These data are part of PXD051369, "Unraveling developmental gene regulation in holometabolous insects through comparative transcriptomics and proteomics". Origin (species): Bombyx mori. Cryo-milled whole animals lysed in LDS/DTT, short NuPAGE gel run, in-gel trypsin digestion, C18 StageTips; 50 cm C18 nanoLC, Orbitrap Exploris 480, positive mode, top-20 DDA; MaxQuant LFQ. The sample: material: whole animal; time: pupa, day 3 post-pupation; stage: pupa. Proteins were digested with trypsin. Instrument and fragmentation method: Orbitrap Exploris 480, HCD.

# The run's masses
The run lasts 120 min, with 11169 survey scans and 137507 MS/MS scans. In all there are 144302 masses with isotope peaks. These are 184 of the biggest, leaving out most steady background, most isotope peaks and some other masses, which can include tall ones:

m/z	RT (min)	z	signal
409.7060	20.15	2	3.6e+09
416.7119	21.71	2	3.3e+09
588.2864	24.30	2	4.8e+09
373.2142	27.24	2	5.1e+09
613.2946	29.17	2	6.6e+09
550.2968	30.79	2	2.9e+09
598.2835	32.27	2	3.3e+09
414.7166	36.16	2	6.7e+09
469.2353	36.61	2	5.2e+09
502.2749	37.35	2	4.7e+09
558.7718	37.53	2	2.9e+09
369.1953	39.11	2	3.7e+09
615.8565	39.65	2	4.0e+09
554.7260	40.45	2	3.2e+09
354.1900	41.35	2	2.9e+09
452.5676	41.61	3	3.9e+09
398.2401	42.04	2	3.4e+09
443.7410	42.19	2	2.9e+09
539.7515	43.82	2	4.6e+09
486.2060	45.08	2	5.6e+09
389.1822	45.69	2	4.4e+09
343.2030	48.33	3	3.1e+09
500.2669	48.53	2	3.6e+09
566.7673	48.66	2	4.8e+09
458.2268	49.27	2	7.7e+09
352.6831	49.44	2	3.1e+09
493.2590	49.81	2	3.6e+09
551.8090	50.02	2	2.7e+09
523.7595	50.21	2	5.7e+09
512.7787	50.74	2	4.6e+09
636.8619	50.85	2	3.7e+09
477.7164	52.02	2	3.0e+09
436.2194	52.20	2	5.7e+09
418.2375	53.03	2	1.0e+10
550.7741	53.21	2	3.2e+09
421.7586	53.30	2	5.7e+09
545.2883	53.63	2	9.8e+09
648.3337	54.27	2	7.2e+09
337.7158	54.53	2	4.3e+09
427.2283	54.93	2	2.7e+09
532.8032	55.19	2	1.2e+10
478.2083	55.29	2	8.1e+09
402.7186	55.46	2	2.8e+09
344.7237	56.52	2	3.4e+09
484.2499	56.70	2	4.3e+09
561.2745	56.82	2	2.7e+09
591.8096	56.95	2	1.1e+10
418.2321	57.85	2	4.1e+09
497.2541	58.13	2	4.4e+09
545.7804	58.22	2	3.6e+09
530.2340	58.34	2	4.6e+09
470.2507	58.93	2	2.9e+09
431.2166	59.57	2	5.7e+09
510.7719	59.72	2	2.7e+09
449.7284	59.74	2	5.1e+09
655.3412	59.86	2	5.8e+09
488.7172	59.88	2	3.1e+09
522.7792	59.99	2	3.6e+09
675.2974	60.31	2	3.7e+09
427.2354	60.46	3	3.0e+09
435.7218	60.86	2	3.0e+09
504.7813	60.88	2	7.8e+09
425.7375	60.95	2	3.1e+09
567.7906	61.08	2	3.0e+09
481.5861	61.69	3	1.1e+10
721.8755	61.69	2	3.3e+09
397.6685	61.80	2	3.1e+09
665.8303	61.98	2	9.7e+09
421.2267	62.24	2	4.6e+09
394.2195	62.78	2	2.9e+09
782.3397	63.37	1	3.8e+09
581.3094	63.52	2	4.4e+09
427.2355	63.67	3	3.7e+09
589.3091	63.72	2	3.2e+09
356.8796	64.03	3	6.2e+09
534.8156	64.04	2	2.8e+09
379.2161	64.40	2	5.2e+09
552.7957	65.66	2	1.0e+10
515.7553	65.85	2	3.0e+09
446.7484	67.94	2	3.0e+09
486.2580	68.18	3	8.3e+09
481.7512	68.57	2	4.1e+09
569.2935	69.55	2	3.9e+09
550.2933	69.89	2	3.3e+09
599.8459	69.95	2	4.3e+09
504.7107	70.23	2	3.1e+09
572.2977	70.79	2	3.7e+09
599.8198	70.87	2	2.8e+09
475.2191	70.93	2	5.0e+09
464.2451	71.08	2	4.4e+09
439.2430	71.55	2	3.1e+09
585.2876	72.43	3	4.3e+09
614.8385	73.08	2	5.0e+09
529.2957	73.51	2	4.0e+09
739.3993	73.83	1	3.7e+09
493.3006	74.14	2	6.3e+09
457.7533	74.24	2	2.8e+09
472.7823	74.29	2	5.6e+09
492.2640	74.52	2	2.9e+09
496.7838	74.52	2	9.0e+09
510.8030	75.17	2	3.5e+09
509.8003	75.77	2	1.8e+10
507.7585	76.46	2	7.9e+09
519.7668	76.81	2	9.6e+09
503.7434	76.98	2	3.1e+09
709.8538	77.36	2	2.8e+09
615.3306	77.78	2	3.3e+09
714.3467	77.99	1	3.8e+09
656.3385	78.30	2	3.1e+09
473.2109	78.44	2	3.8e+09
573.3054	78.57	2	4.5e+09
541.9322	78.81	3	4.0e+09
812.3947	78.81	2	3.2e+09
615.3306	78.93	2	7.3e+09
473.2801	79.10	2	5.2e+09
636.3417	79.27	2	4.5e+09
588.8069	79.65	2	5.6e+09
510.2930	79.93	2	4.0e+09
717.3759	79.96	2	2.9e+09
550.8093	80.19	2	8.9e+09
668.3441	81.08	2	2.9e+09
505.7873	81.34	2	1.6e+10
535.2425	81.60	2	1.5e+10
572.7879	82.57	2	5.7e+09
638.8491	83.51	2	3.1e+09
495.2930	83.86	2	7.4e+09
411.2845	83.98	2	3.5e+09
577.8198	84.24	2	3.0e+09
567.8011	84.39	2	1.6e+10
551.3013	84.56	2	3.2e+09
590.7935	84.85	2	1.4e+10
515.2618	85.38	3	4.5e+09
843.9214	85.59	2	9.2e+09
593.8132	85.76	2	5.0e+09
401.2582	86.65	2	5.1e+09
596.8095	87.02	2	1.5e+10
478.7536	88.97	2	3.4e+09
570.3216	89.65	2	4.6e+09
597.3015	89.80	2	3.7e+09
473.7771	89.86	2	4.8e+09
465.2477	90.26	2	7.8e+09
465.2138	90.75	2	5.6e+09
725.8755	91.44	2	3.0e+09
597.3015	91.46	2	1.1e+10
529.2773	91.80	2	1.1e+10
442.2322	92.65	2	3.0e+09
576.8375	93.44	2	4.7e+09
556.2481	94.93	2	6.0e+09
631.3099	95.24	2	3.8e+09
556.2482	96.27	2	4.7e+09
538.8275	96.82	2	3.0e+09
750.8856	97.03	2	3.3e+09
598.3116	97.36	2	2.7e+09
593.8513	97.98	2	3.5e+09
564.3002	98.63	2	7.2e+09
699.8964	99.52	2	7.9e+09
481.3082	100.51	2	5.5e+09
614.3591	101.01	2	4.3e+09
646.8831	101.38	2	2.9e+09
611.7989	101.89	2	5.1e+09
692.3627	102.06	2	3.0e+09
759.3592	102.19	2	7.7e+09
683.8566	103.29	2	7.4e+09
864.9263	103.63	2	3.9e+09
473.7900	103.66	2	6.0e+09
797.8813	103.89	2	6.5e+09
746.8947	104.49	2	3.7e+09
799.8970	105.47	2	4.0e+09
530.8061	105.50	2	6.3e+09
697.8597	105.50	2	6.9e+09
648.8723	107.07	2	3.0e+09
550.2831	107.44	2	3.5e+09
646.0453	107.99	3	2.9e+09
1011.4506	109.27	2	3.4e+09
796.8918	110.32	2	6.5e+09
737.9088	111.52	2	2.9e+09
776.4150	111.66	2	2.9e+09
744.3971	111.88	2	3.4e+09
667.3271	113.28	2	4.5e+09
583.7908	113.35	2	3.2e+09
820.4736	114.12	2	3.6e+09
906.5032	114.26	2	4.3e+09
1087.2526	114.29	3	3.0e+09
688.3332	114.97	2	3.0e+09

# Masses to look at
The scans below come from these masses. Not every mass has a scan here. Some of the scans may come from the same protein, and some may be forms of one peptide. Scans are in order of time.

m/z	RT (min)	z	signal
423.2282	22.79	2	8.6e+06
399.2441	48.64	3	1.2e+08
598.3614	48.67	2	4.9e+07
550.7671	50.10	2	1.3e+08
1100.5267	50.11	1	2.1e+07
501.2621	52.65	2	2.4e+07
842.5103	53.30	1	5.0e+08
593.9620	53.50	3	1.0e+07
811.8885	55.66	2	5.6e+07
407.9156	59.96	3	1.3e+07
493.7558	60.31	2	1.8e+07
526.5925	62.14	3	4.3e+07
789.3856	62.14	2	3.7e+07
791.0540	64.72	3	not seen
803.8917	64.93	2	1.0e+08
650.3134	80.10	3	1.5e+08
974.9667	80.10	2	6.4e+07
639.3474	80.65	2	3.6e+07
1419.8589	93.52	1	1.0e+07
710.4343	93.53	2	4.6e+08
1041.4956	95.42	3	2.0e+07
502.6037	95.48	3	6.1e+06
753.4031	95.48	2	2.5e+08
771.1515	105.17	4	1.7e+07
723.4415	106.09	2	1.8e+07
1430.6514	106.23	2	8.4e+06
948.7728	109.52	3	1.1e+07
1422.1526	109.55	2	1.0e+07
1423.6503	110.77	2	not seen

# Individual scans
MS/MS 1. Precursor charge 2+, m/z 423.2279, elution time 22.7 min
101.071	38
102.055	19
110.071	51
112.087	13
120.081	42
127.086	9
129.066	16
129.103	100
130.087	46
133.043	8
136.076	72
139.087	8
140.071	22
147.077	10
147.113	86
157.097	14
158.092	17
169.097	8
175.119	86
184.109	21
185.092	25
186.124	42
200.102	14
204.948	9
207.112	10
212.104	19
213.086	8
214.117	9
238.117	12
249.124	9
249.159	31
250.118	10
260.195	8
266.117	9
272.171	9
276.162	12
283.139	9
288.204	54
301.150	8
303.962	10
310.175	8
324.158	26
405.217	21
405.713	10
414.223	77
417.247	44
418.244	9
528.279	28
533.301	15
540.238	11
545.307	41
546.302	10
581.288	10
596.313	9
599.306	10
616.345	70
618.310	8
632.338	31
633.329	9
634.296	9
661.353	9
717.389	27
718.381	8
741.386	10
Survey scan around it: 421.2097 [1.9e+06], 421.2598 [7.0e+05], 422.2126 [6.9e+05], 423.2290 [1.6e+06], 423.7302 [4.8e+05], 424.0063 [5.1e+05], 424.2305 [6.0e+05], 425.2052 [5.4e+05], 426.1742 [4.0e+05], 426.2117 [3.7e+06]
Marked peaks:
y1: 175.119
prec-18(2+): 414.223
y5: 616.345
y2: 288.204
y3: 417.247
y4: 545.307
a1: 101.071
y4-17: 528.279
y6: 717.389
imm(E): 102.055
b2-18: 212.104
y1-17: 158.092
imm(R-17): 112.087
b5-18: 540.238
b3-18: 283.139
b3: 301.150
b2-17: 213.086
Leading candidate: QTAQELR (high, 99%)

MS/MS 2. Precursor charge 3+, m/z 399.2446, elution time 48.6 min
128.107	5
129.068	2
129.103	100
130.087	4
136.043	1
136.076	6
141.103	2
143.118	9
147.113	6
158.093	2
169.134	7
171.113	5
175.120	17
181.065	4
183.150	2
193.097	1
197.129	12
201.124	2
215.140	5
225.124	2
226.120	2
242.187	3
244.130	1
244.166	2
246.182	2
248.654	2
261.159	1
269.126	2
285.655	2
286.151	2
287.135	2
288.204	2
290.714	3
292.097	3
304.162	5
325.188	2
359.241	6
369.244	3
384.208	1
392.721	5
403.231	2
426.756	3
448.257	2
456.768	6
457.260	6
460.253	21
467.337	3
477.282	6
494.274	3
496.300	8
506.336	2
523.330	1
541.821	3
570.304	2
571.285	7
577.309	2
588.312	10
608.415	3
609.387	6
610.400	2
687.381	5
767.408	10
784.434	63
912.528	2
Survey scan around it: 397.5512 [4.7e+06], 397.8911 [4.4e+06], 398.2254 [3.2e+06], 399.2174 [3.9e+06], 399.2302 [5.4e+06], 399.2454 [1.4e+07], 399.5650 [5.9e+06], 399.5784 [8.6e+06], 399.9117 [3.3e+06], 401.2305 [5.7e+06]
Marked peaks:
y7: 784.434
y4: 460.253
y1: 175.120
internal PV: 197.129
y7-17: 767.408
y5: 588.312
a2: 143.118
y5-17: 571.285
internal PV-28: 169.134
y8(2+): 456.768
b2: 171.113
y6: 687.381
y7(2+): 392.721
y2: 304.162
internal LK: 242.187
b6: 608.415
y10(2+): 541.821
internal PVQ: 325.188
y3: 403.231
y8-17(2+): 448.257
y8: 912.528
y2-17: 287.135
y5-18: 570.304
y1-17: 158.093
y5-18(2+): 285.655
y2-18: 286.151
y7-17(2+): 384.208
Leading candidate: LGLKPVQGVER (high, 99%)

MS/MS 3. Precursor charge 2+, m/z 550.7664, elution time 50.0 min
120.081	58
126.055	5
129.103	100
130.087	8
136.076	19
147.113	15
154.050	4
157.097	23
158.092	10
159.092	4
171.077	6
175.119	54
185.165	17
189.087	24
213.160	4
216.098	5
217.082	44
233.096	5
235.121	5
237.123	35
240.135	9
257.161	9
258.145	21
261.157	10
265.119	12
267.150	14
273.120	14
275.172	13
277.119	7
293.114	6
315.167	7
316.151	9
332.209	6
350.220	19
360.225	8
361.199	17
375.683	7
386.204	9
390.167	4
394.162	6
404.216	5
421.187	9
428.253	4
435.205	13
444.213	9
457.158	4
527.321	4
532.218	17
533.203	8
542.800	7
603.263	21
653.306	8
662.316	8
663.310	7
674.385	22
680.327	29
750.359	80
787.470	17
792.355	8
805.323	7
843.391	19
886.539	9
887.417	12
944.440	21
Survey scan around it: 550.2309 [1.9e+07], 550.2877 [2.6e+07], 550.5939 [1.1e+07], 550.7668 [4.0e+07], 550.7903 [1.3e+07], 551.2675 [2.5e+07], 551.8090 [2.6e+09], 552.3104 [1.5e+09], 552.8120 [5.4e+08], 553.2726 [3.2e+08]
Marked peaks:
a2: 129.103
imm(F): 120.081
y5: 680.327
b2: 157.097
y7: 944.440
b3: 258.145
y6: 843.391
imm(Y): 136.076
y1: 147.113
y2: 275.172
y2-18: 257.161
y3-18: 386.204
b3-18: 240.135
y1-17: 130.087
y5-18: 662.316
internal TYE: 394.162
y3: 404.216
Leading candidate: GVTYEFEQK (high, 99%)
Probable second peptide in the scan: IVHPYEWR [z=2] - y1 175.119, b2 213.160, b3 350.220, y2 361.199, y4 653.306, y5 750.359, y6 887.417

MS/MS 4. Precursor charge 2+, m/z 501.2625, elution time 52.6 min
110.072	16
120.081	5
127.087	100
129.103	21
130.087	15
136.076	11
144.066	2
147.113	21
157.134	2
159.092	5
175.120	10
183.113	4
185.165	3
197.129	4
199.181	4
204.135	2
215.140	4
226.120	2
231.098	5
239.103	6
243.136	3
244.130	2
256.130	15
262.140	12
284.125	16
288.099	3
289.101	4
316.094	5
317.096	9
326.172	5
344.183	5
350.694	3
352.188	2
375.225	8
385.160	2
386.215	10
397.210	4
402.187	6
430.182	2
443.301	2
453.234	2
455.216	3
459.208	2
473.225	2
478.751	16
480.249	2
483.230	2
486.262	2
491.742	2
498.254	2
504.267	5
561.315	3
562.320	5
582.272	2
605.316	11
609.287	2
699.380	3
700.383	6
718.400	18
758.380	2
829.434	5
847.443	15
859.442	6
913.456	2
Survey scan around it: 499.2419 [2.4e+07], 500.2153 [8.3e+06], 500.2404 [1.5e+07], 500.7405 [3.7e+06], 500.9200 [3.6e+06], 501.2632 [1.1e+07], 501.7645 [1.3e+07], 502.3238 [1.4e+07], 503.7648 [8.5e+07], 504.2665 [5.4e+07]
Marked peaks:
a1: 127.087
y1-18: 129.103
y1: 147.113
y6: 718.400
b2: 284.125
y7: 847.443
a2: 256.130
y1-17: 130.087
y2: 262.140
y5: 605.316
y3: 375.225
y6-18: 700.383
internal ELT-18: 326.172
internal ELT: 344.183
internal TE: 231.098
y7-18: 829.434
y4: 504.267
internal LT: 215.140
internal LT-18: 197.129
b3: 397.210
internal EL: 243.136
b4-18: 480.249
internal ELTE: 473.225
y4-18: 486.262
b4: 498.254
internal TELD: 459.208
y2-18: 244.130
b5-18: 609.287
Leading candidate: (+57.02)-PELTELDK (medium, 80%)

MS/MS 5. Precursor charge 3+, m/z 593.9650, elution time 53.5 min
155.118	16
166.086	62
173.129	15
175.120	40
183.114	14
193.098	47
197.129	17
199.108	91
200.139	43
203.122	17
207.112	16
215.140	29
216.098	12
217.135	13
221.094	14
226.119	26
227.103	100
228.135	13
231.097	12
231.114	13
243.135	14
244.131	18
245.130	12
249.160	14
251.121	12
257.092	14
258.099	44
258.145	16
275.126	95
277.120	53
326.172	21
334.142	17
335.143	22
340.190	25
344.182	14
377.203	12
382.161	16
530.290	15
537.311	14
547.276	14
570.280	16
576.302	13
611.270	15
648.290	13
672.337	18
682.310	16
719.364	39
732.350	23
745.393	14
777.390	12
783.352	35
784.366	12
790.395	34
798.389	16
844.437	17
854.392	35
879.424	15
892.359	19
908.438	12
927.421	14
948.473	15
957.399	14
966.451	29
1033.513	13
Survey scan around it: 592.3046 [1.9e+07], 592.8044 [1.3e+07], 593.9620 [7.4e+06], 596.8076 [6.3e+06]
Marked peaks:
b2: 227.103
a2: 199.108
y7: 783.352
y8: 854.392
y8-64: 790.395
internal ATA-18: 226.119
b3: 340.190
internal ELT-18: 326.172
internal ATA: 244.131
b5: 570.280
y6: 682.310
b7: 798.389
y2-18: 258.145
y5: 611.270
y14-64(2+): 745.393
internal ELT: 344.182
y5-64: 547.276
b11-18(2+): 576.302
y10-64: 1033.513
y14(2+): 777.390
y3: 377.203
Leading candidate: PELTELDKATASM(+15.99)TEK (fairly high, 90%)

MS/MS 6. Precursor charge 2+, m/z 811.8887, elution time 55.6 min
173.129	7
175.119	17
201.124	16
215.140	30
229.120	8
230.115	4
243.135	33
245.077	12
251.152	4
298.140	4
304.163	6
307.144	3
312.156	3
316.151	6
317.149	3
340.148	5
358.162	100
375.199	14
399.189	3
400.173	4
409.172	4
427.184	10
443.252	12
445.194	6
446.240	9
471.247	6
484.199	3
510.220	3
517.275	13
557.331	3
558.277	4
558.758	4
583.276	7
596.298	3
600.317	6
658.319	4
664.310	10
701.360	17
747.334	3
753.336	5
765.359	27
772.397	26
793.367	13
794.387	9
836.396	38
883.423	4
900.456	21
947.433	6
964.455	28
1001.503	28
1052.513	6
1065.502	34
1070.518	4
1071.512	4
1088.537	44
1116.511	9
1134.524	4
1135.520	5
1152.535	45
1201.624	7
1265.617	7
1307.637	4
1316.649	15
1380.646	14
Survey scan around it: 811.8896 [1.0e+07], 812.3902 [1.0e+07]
Marked peaks:
b3: 358.162
y11: 1152.535
y11-64: 1088.537
y8: 836.396
y10: 1065.502
b2: 243.135
a2: 215.140
y10-64: 1001.503
y9: 964.455
y7: 765.359
y8-64: 772.397
y9-64: 900.456
y1: 175.119
y7-64: 701.360
internal LS: 201.124
y13-64: 1316.649
y3: 375.199
y13: 1380.646
y5: 517.275
internal ED: 245.077
a4: 443.252
y6: 664.310
y4: 446.240
internal DL: 229.120
y12-64: 1201.624
y12: 1265.617
internal LS-28: 173.129
b4: 471.247
y2: 304.163
internal EDLS: 445.194
internal DLS: 316.151
y9-17: 947.433
b3-18: 340.148
y11-18 13C: 1135.520
internal DLS-18: 298.140
y11-18: 1134.524
b5: 558.277
internal TQ: 230.115
internal STQ: 317.149
Leading candidate: IEDLSTQATM(+15.99)AAAER (high, 99%)

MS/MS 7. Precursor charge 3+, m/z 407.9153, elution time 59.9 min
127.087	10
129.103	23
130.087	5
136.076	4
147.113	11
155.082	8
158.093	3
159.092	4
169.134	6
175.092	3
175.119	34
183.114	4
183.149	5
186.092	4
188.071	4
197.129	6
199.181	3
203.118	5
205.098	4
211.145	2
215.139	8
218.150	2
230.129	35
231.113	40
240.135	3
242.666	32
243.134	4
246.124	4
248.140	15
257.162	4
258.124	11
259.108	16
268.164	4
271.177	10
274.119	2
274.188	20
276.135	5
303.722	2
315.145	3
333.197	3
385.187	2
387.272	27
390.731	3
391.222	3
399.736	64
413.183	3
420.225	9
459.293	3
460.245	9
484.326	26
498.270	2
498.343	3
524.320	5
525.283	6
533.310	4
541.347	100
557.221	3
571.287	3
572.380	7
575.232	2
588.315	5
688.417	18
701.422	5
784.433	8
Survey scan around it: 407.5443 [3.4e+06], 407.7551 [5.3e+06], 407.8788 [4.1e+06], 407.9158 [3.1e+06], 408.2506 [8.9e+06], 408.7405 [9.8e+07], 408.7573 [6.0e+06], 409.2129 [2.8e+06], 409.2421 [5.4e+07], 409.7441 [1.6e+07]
Marked peaks:
y1: 175.119
y4: 460.245
y7: 784.433
a2: 169.134
b2: 197.129
b10(2+): 524.320
y5: 588.315
y10-17(2+): 533.310
y1-17: 158.093
y5-17: 571.287
b4-17(2+): 211.145
Leading candidate: (+26.02)-LGLKPVQGVER (very low, 35%)

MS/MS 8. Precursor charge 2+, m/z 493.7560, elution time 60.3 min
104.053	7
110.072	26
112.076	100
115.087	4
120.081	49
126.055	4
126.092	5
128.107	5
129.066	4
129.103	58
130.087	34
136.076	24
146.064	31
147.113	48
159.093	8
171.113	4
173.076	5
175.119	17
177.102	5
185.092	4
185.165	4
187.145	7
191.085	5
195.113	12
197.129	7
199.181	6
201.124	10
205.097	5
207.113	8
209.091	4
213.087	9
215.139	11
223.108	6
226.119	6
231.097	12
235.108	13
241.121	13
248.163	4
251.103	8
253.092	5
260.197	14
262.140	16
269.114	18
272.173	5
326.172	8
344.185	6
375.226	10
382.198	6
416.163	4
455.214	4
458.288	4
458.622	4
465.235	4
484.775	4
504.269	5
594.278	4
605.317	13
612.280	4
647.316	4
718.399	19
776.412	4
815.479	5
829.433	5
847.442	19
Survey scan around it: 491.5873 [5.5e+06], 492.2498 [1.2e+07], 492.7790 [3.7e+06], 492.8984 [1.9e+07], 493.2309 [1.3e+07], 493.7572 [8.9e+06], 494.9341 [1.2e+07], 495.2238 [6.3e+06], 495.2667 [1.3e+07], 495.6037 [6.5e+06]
Marked peaks:
a1: 112.076
y1-18: 129.103
y1: 147.113
y1-17: 130.087
y6: 718.399
y7: 847.442
b2: 269.114
y2: 262.140
a2: 241.121
y5: 605.317
internal TE: 231.097
internal LT: 215.139
y3: 375.226
internal TE-18: 213.087
b2-18: 251.103
internal LT-18: 197.129
internal LT-28: 187.145
b3: 382.198
y7-18: 829.433
y4: 504.269
b5-18: 594.278
b4-18: 465.235
Leading candidate: (+42.01)-PELTELDK (high, 99%)

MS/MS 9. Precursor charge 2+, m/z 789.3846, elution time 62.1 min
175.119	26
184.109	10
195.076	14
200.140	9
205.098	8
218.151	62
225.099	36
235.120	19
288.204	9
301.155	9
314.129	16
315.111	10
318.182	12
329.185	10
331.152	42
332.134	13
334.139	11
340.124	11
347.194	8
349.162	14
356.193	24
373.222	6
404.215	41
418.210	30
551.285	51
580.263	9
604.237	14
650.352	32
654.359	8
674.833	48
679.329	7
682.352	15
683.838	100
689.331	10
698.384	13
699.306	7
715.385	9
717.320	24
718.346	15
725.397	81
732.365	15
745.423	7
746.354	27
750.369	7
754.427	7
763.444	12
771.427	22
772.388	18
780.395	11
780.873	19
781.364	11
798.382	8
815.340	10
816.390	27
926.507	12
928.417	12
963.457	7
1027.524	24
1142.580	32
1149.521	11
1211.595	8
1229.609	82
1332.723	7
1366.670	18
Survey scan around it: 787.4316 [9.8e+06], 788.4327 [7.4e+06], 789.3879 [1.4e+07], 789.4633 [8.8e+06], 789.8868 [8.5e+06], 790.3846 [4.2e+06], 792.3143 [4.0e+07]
Marked peaks:
y12(2+): 683.838
y11: 1229.609
y2: 218.151
y5: 551.285
y12-18(2+): 674.833
b3-18: 331.152
y4: 404.215
internal HS: 225.099
y10: 1142.580
y6: 650.352
internal PH: 235.120
prec-17(2+): 780.873
y12: 1366.670
y13(2+): 732.365
b3: 349.162
b2-17: 195.076
b3-17: 332.134
y7: 763.444
y8: 926.507
b8: 928.417
internal FGE: 334.139
internal HSD: 340.124
b7: 815.340
a2: 184.109
y3-18: 329.185
y2-18: 200.140
internal FG: 205.098
y3: 347.194
y11-18: 1211.595
y7-18: 745.423
y7-18(2+): 373.222
Leading candidate: NPHSDTYIVFGEAK (high, 99%)

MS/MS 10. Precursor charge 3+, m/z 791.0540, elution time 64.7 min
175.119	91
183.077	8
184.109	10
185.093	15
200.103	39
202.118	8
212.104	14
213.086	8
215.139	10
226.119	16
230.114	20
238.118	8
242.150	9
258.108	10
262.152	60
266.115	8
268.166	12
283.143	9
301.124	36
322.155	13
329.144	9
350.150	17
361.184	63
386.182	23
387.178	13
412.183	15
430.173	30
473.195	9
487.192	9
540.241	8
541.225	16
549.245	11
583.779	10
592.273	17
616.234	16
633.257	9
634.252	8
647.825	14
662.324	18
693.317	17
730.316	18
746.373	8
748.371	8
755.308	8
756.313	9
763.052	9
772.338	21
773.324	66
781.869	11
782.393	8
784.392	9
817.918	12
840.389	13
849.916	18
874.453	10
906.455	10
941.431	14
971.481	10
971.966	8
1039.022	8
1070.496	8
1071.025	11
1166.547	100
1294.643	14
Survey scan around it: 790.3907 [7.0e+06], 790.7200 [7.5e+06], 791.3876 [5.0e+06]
Marked peaks:
y11: 1166.547
y1: 175.119
y2: 262.152
b2: 230.114
y16(2+): 849.916
y7: 693.317
y6: 592.273
internal PQ: 226.119
b5-18: 541.225
b4-18: 412.183
y12: 1294.643
y12(2+): 647.825
y9: 941.431
b2-18: 212.104
y8: 840.389
y16-64(2+): 817.918
y20(2+): 1071.025
y17(2+): 906.455
y17-64(2+): 874.453
y11(2+): 583.779
b3-18: 283.143
y20-64(2+): 1039.022
b2-17: 213.086
a2: 202.118
Leading candidate: QTAEELGM(+15.99)SIKPQTFTGGTDSR at M+1 (fairly high, 90%)

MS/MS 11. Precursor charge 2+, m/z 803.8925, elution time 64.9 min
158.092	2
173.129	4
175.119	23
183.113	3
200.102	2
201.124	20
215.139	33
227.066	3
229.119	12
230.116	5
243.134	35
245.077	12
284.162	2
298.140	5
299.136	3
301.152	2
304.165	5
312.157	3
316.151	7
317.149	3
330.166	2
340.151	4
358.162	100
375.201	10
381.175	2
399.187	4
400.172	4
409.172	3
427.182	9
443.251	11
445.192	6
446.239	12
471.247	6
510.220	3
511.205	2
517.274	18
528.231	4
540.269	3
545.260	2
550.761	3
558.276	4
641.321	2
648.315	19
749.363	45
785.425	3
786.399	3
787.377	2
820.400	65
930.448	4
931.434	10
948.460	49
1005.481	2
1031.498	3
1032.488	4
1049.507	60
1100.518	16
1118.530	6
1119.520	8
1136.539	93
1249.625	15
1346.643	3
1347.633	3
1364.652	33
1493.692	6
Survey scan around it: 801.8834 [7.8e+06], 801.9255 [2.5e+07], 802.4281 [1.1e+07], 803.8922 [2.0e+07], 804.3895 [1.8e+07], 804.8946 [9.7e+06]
Against scan 6, this peptide measures about 15.99 Da lighter. Shared peaks include scan 6's b3, b4, b5, y1, y2, y3, y4 and y5. Shifted by that mass: scan 6's y6 to 648.315, y7 to 749.363, y8 to 820.400, y9 to 948.460, y10 to 1049.507.
Marked peaks:
b3: 358.162
y11: 1136.539
y8: 820.400
y10: 1049.507
y9: 948.460
y7: 749.363
b2: 243.134
y13: 1364.652
a2: 215.139
y1: 175.119
internal LS: 201.124
y6: 648.315
y5: 517.274
y12: 1249.625
y4: 446.239
internal ED: 245.077
internal DL: 229.119
a4: 443.251
y3: 375.201
y9-17: 931.434
y11-17: 1119.520
internal DLS: 316.151
y11-18: 1118.530
b4: 471.247
internal EDLS: 445.192
y14: 1493.692
internal DLS-18: 298.140
y2: 304.165
internal TQ: 230.116
b3-18: 340.151
internal LS-28: 173.129
y10-17: 1032.488
b5: 558.276
y9-18: 930.448
y10-18: 1031.498
internal STQ: 317.149
internal ED-18: 227.066
internal STQ-18: 299.136
b5-18: 540.269
y13-17: 1347.633
internal LS-18: 183.113
y13-18: 1346.643
a3: 330.166
b6-18: 641.321
y1-17: 158.092
internal QA: 200.102
internal TQA: 301.152
Leading candidate: IEDLSTQATMAAAER (high, 99%)

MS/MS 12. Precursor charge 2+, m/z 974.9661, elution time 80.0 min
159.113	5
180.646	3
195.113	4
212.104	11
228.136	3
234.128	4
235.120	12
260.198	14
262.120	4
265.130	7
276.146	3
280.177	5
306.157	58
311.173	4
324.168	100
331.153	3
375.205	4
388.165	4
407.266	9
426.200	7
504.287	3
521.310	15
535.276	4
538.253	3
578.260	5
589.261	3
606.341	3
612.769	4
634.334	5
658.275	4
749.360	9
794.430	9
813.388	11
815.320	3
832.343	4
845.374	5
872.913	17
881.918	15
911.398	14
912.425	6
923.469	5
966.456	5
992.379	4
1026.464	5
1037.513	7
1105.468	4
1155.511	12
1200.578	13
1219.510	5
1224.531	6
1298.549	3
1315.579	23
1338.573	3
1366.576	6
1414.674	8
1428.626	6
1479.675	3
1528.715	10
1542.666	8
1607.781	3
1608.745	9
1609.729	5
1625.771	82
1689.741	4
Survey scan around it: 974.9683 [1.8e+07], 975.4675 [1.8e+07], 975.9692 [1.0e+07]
Marked peaks:
b3: 324.168
y13: 1625.771
b3-18: 306.157
y14-18(2+): 872.913
y14(2+): 881.918
y4: 521.310
y2: 260.198
y9: 1200.578
b10: 1155.511
internal HP: 235.120
y13(2+): 813.388
internal PN: 212.104
y12: 1528.715
y13-17: 1608.745
y6: 794.430
b7: 749.360
y3: 407.266
y11: 1414.674
b13: 1542.666
y8: 1037.513
internal PNVD: 426.200
b12: 1428.626
b8: 912.425
b9: 1026.464
prec-17(2+): 966.456
b10(2+): 578.260
y7: 923.469
b6: 634.334
b14(2+): 845.374
a2: 159.113
b11(2+): 658.275
internal PNV: 311.173
internal C(+57.02)IN: 388.165
b14: 1689.741
internal INF: 375.205
internal NF: 262.120
y4-17: 504.287
a6: 606.341
internal IN: 228.136
internal PNVDY: 589.261
Leading candidate: SVHPNVDYNEC(+57.02)INFLK (high, 99%)

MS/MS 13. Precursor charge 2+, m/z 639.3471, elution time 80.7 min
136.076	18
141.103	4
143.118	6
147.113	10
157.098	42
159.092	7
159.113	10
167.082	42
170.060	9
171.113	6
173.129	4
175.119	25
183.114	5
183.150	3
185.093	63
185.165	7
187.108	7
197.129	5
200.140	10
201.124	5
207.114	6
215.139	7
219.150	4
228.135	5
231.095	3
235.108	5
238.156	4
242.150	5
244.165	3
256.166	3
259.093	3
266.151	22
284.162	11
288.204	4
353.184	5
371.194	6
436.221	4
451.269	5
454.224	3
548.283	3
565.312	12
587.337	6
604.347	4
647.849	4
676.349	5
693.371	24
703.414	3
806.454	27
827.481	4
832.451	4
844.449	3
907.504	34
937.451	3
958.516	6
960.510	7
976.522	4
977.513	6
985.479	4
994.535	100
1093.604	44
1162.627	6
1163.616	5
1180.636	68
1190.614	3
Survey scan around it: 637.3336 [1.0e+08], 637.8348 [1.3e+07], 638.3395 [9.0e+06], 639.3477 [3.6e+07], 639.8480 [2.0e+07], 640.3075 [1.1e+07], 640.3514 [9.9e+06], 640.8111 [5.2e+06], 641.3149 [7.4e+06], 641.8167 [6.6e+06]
Marked peaks:
y8: 994.535
y10: 1180.636
b2: 185.093
y9: 1093.604
a2: 157.098
b2-18: 167.082
y7: 907.504
y6: 806.454
y1: 175.119
y5: 693.371
b3-18: 266.151
imm(Y): 136.076
y4: 565.312
b3: 284.162
internal SV-28: 159.113
internal SV: 187.108
internal TL: 215.139
b4: 371.194
y8-17: 977.513
y10-18: 1162.627
b4-18: 353.184
y5-17: 676.349
y10-17: 1163.616
internal LQ: 242.150
internal TL-18: 197.129
y3: 451.269
y8-18: 976.522
y2: 288.204
a3: 256.166
y4-17: 548.283
Leading candidate: PSVSTLQNYLR (high, 99%)

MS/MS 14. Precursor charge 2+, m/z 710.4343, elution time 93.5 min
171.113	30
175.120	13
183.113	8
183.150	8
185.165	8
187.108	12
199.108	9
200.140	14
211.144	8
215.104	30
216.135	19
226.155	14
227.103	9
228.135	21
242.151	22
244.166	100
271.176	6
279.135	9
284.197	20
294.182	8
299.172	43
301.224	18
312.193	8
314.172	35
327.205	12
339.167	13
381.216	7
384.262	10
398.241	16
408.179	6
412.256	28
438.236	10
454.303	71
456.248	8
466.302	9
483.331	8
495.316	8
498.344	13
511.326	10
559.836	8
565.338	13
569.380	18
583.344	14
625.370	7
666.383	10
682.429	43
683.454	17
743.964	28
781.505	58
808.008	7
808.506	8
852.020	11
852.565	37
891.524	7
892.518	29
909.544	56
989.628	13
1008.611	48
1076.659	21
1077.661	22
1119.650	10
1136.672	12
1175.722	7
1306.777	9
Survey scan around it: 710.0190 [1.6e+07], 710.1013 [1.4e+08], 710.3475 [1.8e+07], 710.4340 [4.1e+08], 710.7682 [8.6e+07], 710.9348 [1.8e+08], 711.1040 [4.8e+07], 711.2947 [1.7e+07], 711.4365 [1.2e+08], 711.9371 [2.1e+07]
Marked peaks:
y2: 244.166
y4: 454.303
y8: 909.544
y9: 1008.611
internal GLQ: 299.172
b2: 171.113
y8-17: 892.518
b4: 412.256
b3: 284.197
internal GLQV: 398.241
y2-18: 226.155
y5: 583.344
y5-18: 565.338
y10: 1136.672
internal VQV: 327.205
b5: 511.326
y10-17: 1119.650
a4: 384.262
y12: 1306.777
a5: 483.331
internal QVVE: 456.248
y10-18(2+): 559.836
y8-18: 891.524
Leading candidate: IGLQVQVVEPLPK (high, 99%)
Probable second peptide in the scan: VDVISKPTLVSHAVIAPILR [z=3] - y1 175.120, b2 215.104, b3 314.172, y4 498.344, y5 569.380, y8 852.565, y9 989.628, y10 1076.659, y11 1175.722

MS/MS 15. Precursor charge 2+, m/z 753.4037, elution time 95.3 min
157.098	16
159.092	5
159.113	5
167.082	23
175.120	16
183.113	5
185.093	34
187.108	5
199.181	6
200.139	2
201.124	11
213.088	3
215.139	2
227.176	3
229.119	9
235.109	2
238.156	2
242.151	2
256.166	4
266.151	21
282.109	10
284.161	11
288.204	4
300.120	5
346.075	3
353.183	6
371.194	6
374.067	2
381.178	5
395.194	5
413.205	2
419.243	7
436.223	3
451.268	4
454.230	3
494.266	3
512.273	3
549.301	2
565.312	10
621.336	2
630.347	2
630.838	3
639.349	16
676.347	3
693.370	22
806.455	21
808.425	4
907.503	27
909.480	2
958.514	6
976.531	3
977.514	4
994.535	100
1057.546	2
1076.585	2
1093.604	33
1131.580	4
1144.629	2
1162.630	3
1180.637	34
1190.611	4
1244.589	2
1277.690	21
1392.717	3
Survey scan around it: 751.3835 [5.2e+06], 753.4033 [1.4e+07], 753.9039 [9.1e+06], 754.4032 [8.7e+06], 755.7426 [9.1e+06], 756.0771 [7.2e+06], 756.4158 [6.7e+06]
Compared with scan 13, this peptide measures about 228.11 Da heavier. Recurring here: scan 13's y3, y4, y5, y6, y7, y8, y9 and y10. Shifted by that mass: scan 13's b2 to 413.205 (b4 here), b3 to 512.273 (b5 here).
Marked peaks:
y8: 994.535
internal PS: 185.093
y10: 1180.637
y9: 1093.604
y7: 907.503
internal PS-18: 167.082
y5: 693.370
y11: 1277.690
internal PSV-18: 266.151
y6: 806.455
y1: 175.120
internal PS-28: 157.098
y11(2+): 639.349
a2: 201.124
internal PSV: 284.161
internal DPS-18: 282.109
y4: 565.312
b2: 229.119
internal PSVS: 371.194
internal SV-28: 159.113
internal DPS: 300.120
b4-18: 395.194
internal SV: 187.108
y8-17: 977.514
y2: 288.204
y3: 451.268
y8-18: 976.531
y10-18: 1162.630
b5-18: 494.266
internal DP: 213.088
y12: 1392.717
y5-17: 676.347
y11-17(2+): 630.838
b5: 512.273
y11-18(2+): 630.347
b4: 413.205
internal LQ: 242.151
y9-17: 1076.585
internal TL: 215.139
Leading candidate: IDPSVSTLQNYLR (high, 99%)

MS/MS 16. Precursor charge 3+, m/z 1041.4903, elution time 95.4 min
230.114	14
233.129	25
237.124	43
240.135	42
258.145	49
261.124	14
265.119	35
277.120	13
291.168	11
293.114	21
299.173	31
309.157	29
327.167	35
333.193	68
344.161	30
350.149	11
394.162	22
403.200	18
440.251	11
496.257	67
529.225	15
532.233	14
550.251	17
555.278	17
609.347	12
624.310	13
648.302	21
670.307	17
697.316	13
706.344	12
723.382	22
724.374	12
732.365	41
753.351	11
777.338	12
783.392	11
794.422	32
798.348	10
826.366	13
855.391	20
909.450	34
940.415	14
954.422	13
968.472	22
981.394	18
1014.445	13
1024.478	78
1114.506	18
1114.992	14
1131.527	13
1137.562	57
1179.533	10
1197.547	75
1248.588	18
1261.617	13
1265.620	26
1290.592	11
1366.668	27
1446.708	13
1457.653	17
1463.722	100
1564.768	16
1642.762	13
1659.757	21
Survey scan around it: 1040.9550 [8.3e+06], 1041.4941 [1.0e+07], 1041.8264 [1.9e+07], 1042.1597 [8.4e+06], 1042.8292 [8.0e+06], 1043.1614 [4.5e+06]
Marked peaks:
y12: 1463.722
y8: 1024.478
b10: 1197.547
y2: 333.193
y3: 496.257
y9: 1137.562
b3: 258.145
internal TY-28: 237.124
b3-18: 240.135
y12(2+): 732.365
internal PTQ: 327.167
internal TY: 265.119
y7: 909.450
y6: 794.422
internal ANI: 299.173
internal PTQ-18: 309.157
y11: 1366.668
y10: 1265.620
internal PY-28: 233.129
y5: 723.382
internal TYE: 394.162
b14: 1659.757
internal YE: 293.114
b4-18: 403.200
y10-17: 1248.588
b12: 1457.653
internal PTQLDD: 670.307
internal PTQLD: 555.278
b5: 550.251
y13: 1564.768
internal TQ: 230.114
internal PY: 261.124
y10-18(2+): 624.310
b8: 954.422
internal EF: 277.120
b7: 826.366
b6: 697.316
y4: 609.347
internal YW: 350.149
internal PTQL: 440.251
b10-18: 1179.533
Leading candidate: GVTYEFEQKDPYTTPTQLDDANIYWK (high, 99%)

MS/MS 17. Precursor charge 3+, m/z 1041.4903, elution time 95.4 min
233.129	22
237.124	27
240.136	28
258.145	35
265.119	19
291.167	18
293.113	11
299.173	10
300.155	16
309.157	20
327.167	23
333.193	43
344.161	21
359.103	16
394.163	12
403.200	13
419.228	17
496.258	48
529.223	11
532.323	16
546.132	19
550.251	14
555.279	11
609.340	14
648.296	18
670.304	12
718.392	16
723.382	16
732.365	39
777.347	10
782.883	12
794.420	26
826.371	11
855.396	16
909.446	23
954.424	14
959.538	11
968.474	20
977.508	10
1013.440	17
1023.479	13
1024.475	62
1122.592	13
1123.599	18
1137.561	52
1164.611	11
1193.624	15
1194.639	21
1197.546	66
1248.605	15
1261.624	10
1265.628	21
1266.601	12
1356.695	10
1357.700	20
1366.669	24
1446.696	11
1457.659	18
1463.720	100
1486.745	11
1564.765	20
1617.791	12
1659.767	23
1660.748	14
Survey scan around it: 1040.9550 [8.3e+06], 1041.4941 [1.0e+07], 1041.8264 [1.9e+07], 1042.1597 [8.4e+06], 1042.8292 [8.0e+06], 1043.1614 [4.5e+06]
The same precursor as scan 16 and at about the same time. Recurring here: scan 16's y7, y8, y9, y10, y11, y12, y12(2+) and y13.
Marked peaks:
y12: 1463.720
b10: 1197.546
y8: 1024.475
y9: 1137.561
y3: 496.258
y2: 333.193
y12(2+): 732.365
b3: 258.145
b3-18: 240.136
internal TY-28: 237.124
y6: 794.420
y11: 1366.669
y7: 909.446
b14: 1659.767
internal PTQ: 327.167
y10: 1265.628
internal PTQ-18: 309.157
y13: 1564.765
internal TY: 265.119
b12: 1457.659
y5: 723.382
internal TTP: 300.155
y10-17: 1248.605
b8: 954.424
b5: 550.251
y4: 609.340
b4-18: 403.200
internal TYE: 394.163
internal PTQLDD: 670.304
y13(2+): 782.883
y12-17: 1446.696
internal PTQLD: 555.279
b7: 826.371
internal YE: 293.113
internal ANI: 299.173
Leading candidate: GVTYEFEQKDPYTTPTQLDDANIYWK (high, 99%)

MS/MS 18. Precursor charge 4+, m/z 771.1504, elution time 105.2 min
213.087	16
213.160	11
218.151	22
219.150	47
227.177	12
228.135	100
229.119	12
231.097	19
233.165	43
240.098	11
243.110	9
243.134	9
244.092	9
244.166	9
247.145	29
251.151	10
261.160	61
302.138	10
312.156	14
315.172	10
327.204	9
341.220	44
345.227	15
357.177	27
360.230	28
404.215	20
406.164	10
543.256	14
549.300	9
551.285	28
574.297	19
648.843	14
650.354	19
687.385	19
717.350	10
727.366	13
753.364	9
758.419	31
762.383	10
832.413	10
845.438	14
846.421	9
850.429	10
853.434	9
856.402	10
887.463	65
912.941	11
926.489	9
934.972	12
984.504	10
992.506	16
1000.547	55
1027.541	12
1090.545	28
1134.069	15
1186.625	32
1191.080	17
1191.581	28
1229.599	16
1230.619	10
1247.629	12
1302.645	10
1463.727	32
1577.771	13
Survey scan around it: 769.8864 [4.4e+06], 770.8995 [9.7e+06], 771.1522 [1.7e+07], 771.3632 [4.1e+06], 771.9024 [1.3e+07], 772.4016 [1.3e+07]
Marked peaks:
b2: 228.135
b3: 341.220
y13: 1463.727
internal LFV: 360.230
y19(2+): 1090.545
y21(2+) 13C: 1191.581
y5: 551.285
y2: 218.151
y4: 404.215
y6: 650.354
y21(2+): 1191.080
y11: 1229.599
y20(2+): 1134.069
internal PDV: 312.156
y14: 1577.771
y19(3+): 727.366
y16(2+): 934.972
y22(2+): 1247.629
y9: 1027.541
y17(2+): 984.504
y15(2+): 853.434
internal VIN: 327.204
Leading candidate: NILFVINSPDVYKNPHSDTYIVFGEAK at M+1 (high, 99%)

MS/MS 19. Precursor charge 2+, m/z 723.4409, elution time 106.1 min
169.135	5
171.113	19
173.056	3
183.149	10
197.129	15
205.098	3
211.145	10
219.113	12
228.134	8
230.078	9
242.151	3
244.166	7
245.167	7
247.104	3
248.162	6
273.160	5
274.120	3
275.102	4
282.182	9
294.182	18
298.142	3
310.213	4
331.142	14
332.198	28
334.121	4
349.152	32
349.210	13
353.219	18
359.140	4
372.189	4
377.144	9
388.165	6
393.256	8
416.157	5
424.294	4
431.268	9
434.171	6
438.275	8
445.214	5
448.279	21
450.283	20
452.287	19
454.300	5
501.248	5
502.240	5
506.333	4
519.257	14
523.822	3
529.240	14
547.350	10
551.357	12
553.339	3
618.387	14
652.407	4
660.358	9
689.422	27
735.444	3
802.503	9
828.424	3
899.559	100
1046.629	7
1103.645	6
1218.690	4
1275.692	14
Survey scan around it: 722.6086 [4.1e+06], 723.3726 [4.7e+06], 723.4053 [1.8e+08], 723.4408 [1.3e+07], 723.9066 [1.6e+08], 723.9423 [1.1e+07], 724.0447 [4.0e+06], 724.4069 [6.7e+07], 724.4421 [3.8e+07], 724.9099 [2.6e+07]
Marked peaks:
b2: 197.129
b4: 438.275
y2: 244.166
y4: 454.300
a2: 169.135
b3: 310.213
Leading candidate: (+26.02)-IGLQVQVVEPLPK (very low, 30%)

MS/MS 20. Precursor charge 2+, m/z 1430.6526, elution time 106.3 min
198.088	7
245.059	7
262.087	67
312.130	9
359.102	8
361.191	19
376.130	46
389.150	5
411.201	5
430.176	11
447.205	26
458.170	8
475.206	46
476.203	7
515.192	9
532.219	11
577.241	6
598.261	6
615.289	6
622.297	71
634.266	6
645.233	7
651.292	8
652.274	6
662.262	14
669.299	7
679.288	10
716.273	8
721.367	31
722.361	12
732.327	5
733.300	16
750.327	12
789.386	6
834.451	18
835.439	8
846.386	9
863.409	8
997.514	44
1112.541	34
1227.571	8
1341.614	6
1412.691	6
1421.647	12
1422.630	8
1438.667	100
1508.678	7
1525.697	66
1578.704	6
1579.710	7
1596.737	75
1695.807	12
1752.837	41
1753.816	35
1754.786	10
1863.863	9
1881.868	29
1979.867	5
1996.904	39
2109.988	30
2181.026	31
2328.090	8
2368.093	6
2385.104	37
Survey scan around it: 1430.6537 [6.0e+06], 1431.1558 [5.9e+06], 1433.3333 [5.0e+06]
Marked peaks:
y12: 1438.667
y14: 1596.737
y5: 622.297
b2: 262.087
y13: 1525.697
b3: 376.130
y8: 997.514
y16: 1752.837
y18: 1996.904
b22: 2385.104
y9: 1112.541
y6: 721.367
y20: 2181.026
y19: 2109.988
y17: 1881.868
internal VFN: 361.191
y7: 834.451
b7-17: 733.300
b6-17: 662.262
b14: 1421.647
b7: 750.327
y15: 1695.807
b5: 532.219
b6: 679.288
b5-17: 515.192
b8-17: 846.386
b3-64: 312.130
y17-18: 1863.863
a6: 651.292
b4-17: 458.170
b8: 863.409
b3-17: 359.102
y21: 2328.090
y10: 1227.571
y14-17: 1579.710
b2-17: 245.059
b2-64: 198.088
y13-17: 1508.678
y22-17: 2368.093
b6-64: 615.289
y11: 1341.614
b4-64: 411.201
y18-17: 1979.867
Leading candidate: NM(+15.99)NVGFALDEGVASPNDDYLVFNGER at M+1 (high, 99%)

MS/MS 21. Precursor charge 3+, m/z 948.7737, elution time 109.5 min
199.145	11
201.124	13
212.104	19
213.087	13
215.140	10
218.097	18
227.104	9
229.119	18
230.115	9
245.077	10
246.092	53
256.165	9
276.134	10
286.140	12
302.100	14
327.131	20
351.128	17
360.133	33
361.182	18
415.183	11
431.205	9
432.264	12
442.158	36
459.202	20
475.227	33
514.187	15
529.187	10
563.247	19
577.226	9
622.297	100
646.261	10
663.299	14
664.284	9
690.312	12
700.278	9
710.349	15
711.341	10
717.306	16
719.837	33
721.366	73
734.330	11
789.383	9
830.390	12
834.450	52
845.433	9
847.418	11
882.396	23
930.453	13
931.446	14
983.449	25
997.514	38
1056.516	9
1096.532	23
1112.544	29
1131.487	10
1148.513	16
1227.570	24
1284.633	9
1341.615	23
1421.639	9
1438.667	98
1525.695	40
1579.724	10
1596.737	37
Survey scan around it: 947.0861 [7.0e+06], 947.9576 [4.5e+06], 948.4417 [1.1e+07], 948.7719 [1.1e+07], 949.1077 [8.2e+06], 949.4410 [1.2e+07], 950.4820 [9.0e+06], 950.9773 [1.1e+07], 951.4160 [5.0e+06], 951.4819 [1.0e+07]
Marked peaks:
y5: 622.297
y12: 1438.667
y6: 721.366
b2: 246.092
y7: 834.450
y13: 1525.695
y8: 997.514
y14: 1596.737
internal PNDD: 442.158
y4: 475.227
y12(2+): 719.837
b3: 360.133
y9: 1112.544
y10: 1227.570
y11: 1341.615
internal PND: 327.131
b4: 459.202
internal PN: 212.104
a2: 218.097
y3: 361.182
internal LD: 229.119
b11: 1148.513
b7-17: 717.306
b6: 663.299
internal DEG: 302.100
internal LD-28: 201.124
b8-17: 830.390
internal EGV: 286.140
b7: 734.330
b8: 847.418
internal LDEG: 415.183
b11-17: 1131.487
internal DE: 245.077
b6-17: 646.261
y14-17: 1579.724
internal GFA: 276.134
a4: 431.205
y12-17: 1421.639
Leading candidate: NMNVGFALDEGVASPNDDYLVFNGER at M+1 (high, 99%)

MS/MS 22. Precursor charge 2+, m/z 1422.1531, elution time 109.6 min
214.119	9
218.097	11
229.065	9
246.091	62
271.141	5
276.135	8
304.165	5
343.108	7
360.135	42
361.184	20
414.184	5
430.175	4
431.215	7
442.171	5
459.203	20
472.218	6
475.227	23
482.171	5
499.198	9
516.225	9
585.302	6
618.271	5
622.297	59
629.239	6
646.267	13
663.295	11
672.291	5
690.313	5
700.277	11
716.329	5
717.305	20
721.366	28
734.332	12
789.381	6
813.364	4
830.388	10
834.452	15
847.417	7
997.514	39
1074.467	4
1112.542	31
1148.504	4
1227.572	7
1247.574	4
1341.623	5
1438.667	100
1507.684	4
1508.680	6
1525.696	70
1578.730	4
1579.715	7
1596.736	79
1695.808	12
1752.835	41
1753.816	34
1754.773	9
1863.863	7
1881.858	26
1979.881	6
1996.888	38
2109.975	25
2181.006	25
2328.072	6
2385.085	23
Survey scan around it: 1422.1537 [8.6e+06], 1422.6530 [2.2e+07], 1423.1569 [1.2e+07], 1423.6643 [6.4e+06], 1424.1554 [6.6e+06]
Marked peaks:
y12: 1438.667
y14: 1596.736
y13: 1525.696
b2: 246.091
y5: 622.297
b3: 360.135
y16: 1752.835
y8: 997.514
y18: 1996.888
y9: 1112.542
y6: 721.366
y17: 1881.858
y19: 2109.975
y20: 2181.006
y4: 475.227
b7-17: 717.305
b4: 459.203
y3: 361.184
y7: 834.452
b6-17: 646.267
y15: 1695.808
b7: 734.332
a2: 218.097
b6: 663.295
b8-17: 830.388
internal NV: 214.119
b5-17: 499.198
b2-17: 229.065
b5: 516.225
internal GFA: 276.135
y17-18: 1863.863
b3-17: 343.108
y10: 1227.572
y14-17: 1579.715
b8: 847.417
y13-17: 1508.680
y21: 2328.072
y18-17: 1979.881
y2: 304.165
y11: 1341.623
internal NVG: 271.141
y14-18: 1578.730
y13-18: 1507.684
b11: 1148.504
b12: 1247.574
b10-17: 1074.467
Leading candidate: NMNVGFALDEGVASPNDDYLVFNGER (high, 99%)

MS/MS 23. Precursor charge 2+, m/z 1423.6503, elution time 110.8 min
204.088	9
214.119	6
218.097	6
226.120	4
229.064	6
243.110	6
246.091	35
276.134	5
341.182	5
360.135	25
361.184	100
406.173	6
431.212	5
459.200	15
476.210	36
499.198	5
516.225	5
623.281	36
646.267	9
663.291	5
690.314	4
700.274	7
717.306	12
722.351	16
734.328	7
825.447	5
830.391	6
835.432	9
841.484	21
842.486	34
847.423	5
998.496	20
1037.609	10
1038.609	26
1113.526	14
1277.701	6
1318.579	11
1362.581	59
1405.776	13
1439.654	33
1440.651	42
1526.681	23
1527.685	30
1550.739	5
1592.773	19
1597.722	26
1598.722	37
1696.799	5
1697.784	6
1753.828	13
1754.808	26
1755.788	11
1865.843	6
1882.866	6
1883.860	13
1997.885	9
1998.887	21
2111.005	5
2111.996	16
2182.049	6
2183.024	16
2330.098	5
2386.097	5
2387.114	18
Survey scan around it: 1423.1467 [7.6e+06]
Marked peaks:
y3: 361.184
y12 13C: 1440.651
b16-18: 1598.722
y4: 476.210
y5: 623.281
b2: 246.091
y12: 1439.654
y13 13C: 1527.685
y14: 1597.722
b3: 360.135
y13: 1526.681
y18 13C: 1998.887
y8: 998.496
y22 13C: 2387.114
y6: 722.351
b4: 459.200
y9: 1113.526
y16: 1753.828
y17 13C: 1883.860
b7-17: 717.306
y7: 835.432
b6-17: 646.267
y18: 1997.885
b7: 734.328
b8-17: 830.391
a2: 218.097
internal NV: 214.119
y17-17: 1865.843
y17: 1882.866
b2-17: 229.064
b8: 847.423
b6: 663.291
b5-17: 499.198
a4: 431.212
y15: 1696.799
internal GFA: 276.134
y22: 2386.097
b5: 516.225
Leading candidate: NMNVGFALDEGVASPNDDYLVFN(+0.98)GER at M+2 (fairly high, 90%)

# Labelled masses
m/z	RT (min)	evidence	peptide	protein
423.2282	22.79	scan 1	QTAQELR	a variant or close relative of N-acyl-aliphatic-L-amino acid amidohydrolase (A0A8R2AST7)
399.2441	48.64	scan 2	LGLKPVQGVER	Nascent polypeptide associated complex protein alpha subunit (Q1HQ81)
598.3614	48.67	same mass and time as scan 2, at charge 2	LGLKPVQGVER	Nascent polypeptide associated complex protein alpha subunit (Q1HQ81)
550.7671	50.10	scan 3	GVTYEFEQK	a variant or close relative of N-acyl-aliphatic-L-amino acid amidohydrolase (A0A8R2AST7)
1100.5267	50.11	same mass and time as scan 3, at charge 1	GVTYEFEQK	a variant or close relative of N-acyl-aliphatic-L-amino acid amidohydrolase (A0A8R2AST7)
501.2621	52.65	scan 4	(+57.02)-PELTELDK (uncertain)	Nascent polypeptide associated complex protein alpha subunit (Q1HQ81), if the peptide is right
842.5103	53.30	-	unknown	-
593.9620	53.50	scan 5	PELTELDKATASM(+15.99)TEK	Nascent polypeptide associated complex protein alpha subunit (Q1HQ81)
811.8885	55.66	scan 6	IEDLSTQATM(+15.99)AAAER	Nascent polypeptide associated complex protein alpha subunit (Q1HQ81)
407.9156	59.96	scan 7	(+26.02)-LGLKPVQGVER (only a guess)	Nascent polypeptide associated complex protein alpha subunit (Q1HQ81), if the peptide is right
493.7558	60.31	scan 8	(+42.01)-PELTELDK	Nascent polypeptide associated complex protein alpha subunit (Q1HQ81)
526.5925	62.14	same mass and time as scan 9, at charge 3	NPHSDTYIVFGEAK	Nascent polypeptide associated complex protein alpha subunit (Q1HQ81)
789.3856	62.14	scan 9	NPHSDTYIVFGEAK	Nascent polypeptide associated complex protein alpha subunit (Q1HQ81)
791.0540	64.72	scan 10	QTAEELGM(+15.99)SIKPQTFTGGTDSR at M+1	a variant or close relative of N-acyl-aliphatic-L-amino acid amidohydrolase (A0A8R2AST7)
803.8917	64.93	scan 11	IEDLSTQATMAAAER	Nascent polypeptide associated complex protein alpha subunit (Q1HQ81)
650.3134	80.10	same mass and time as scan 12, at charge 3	SVHPNVDYNEC(+57.02)INFLK	N-acyl-aliphatic-L-amino acid amidohydrolase (A0A8R2AST7)
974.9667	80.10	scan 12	SVHPNVDYNEC(+57.02)INFLK	N-acyl-aliphatic-L-amino acid amidohydrolase (A0A8R2AST7)
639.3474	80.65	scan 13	PSVSTLQNYLR	N-acyl-aliphatic-L-amino acid amidohydrolase (A0A8R2AST7)
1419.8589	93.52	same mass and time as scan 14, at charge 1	IGLQVQVVEPLPK	N-acyl-aliphatic-L-amino acid amidohydrolase (A0A8R2AST7)
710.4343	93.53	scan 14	IGLQVQVVEPLPK	N-acyl-aliphatic-L-amino acid amidohydrolase (A0A8R2AST7)
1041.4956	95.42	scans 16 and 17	GVTYEFEQKDPYTTPTQLDDANIYWK	a variant or close relative of N-acyl-aliphatic-L-amino acid amidohydrolase (A0A8R2AST7)
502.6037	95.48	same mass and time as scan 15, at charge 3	IDPSVSTLQNYLR	N-acyl-aliphatic-L-amino acid amidohydrolase (A0A8R2AST7)
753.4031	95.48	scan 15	IDPSVSTLQNYLR	N-acyl-aliphatic-L-amino acid amidohydrolase (A0A8R2AST7)
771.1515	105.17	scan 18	NILFVINSPDVYKNPHSDTYIVFGEAK at M+1	Nascent polypeptide associated complex protein alpha subunit (Q1HQ81)
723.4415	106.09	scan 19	(+26.02)-IGLQVQVVEPLPK (only a guess)	N-acyl-aliphatic-L-amino acid amidohydrolase (A0A8R2AST7), if the peptide is right
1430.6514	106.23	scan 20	NM(+15.99)NVGFALDEGVASPNDDYLVFNGER at M+1	a variant or close relative of N-acyl-aliphatic-L-amino acid amidohydrolase (A0A8R2AST7)
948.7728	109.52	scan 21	NMNVGFALDEGVASPNDDYLVFNGER at M+1	a variant or close relative of N-acyl-aliphatic-L-amino acid amidohydrolase (A0A8R2AST7)
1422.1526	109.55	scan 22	NMNVGFALDEGVASPNDDYLVFNGER	a variant or close relative of N-acyl-aliphatic-L-amino acid amidohydrolase (A0A8R2AST7)
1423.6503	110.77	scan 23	NMNVGFALDEGVASPNDDYLVFN(+0.98)GER at M+2	a variant or close relative of N-acyl-aliphatic-L-amino acid amidohydrolase (A0A8R2AST7)

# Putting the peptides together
- Scans 1, 3, 10, 12, 13, 14, 15, 16, 17, 20, 21, 22 and 23: 9 peptides of N-acyl-aliphatic-L-amino acid amidohydrolase (A0A8R2AST7) or of its close relatives. Scan 19 may belong here too.
- Scans 2, 5, 6, 8, 9, 11 and 18: 6 peptides of Nascent polypeptide associated complex protein alpha subunit (732899, Q1HQ81). These scans cover residues 2-17, 76-86 and 94-135 of its 211 residues. Scans 4 and 7 may belong here too.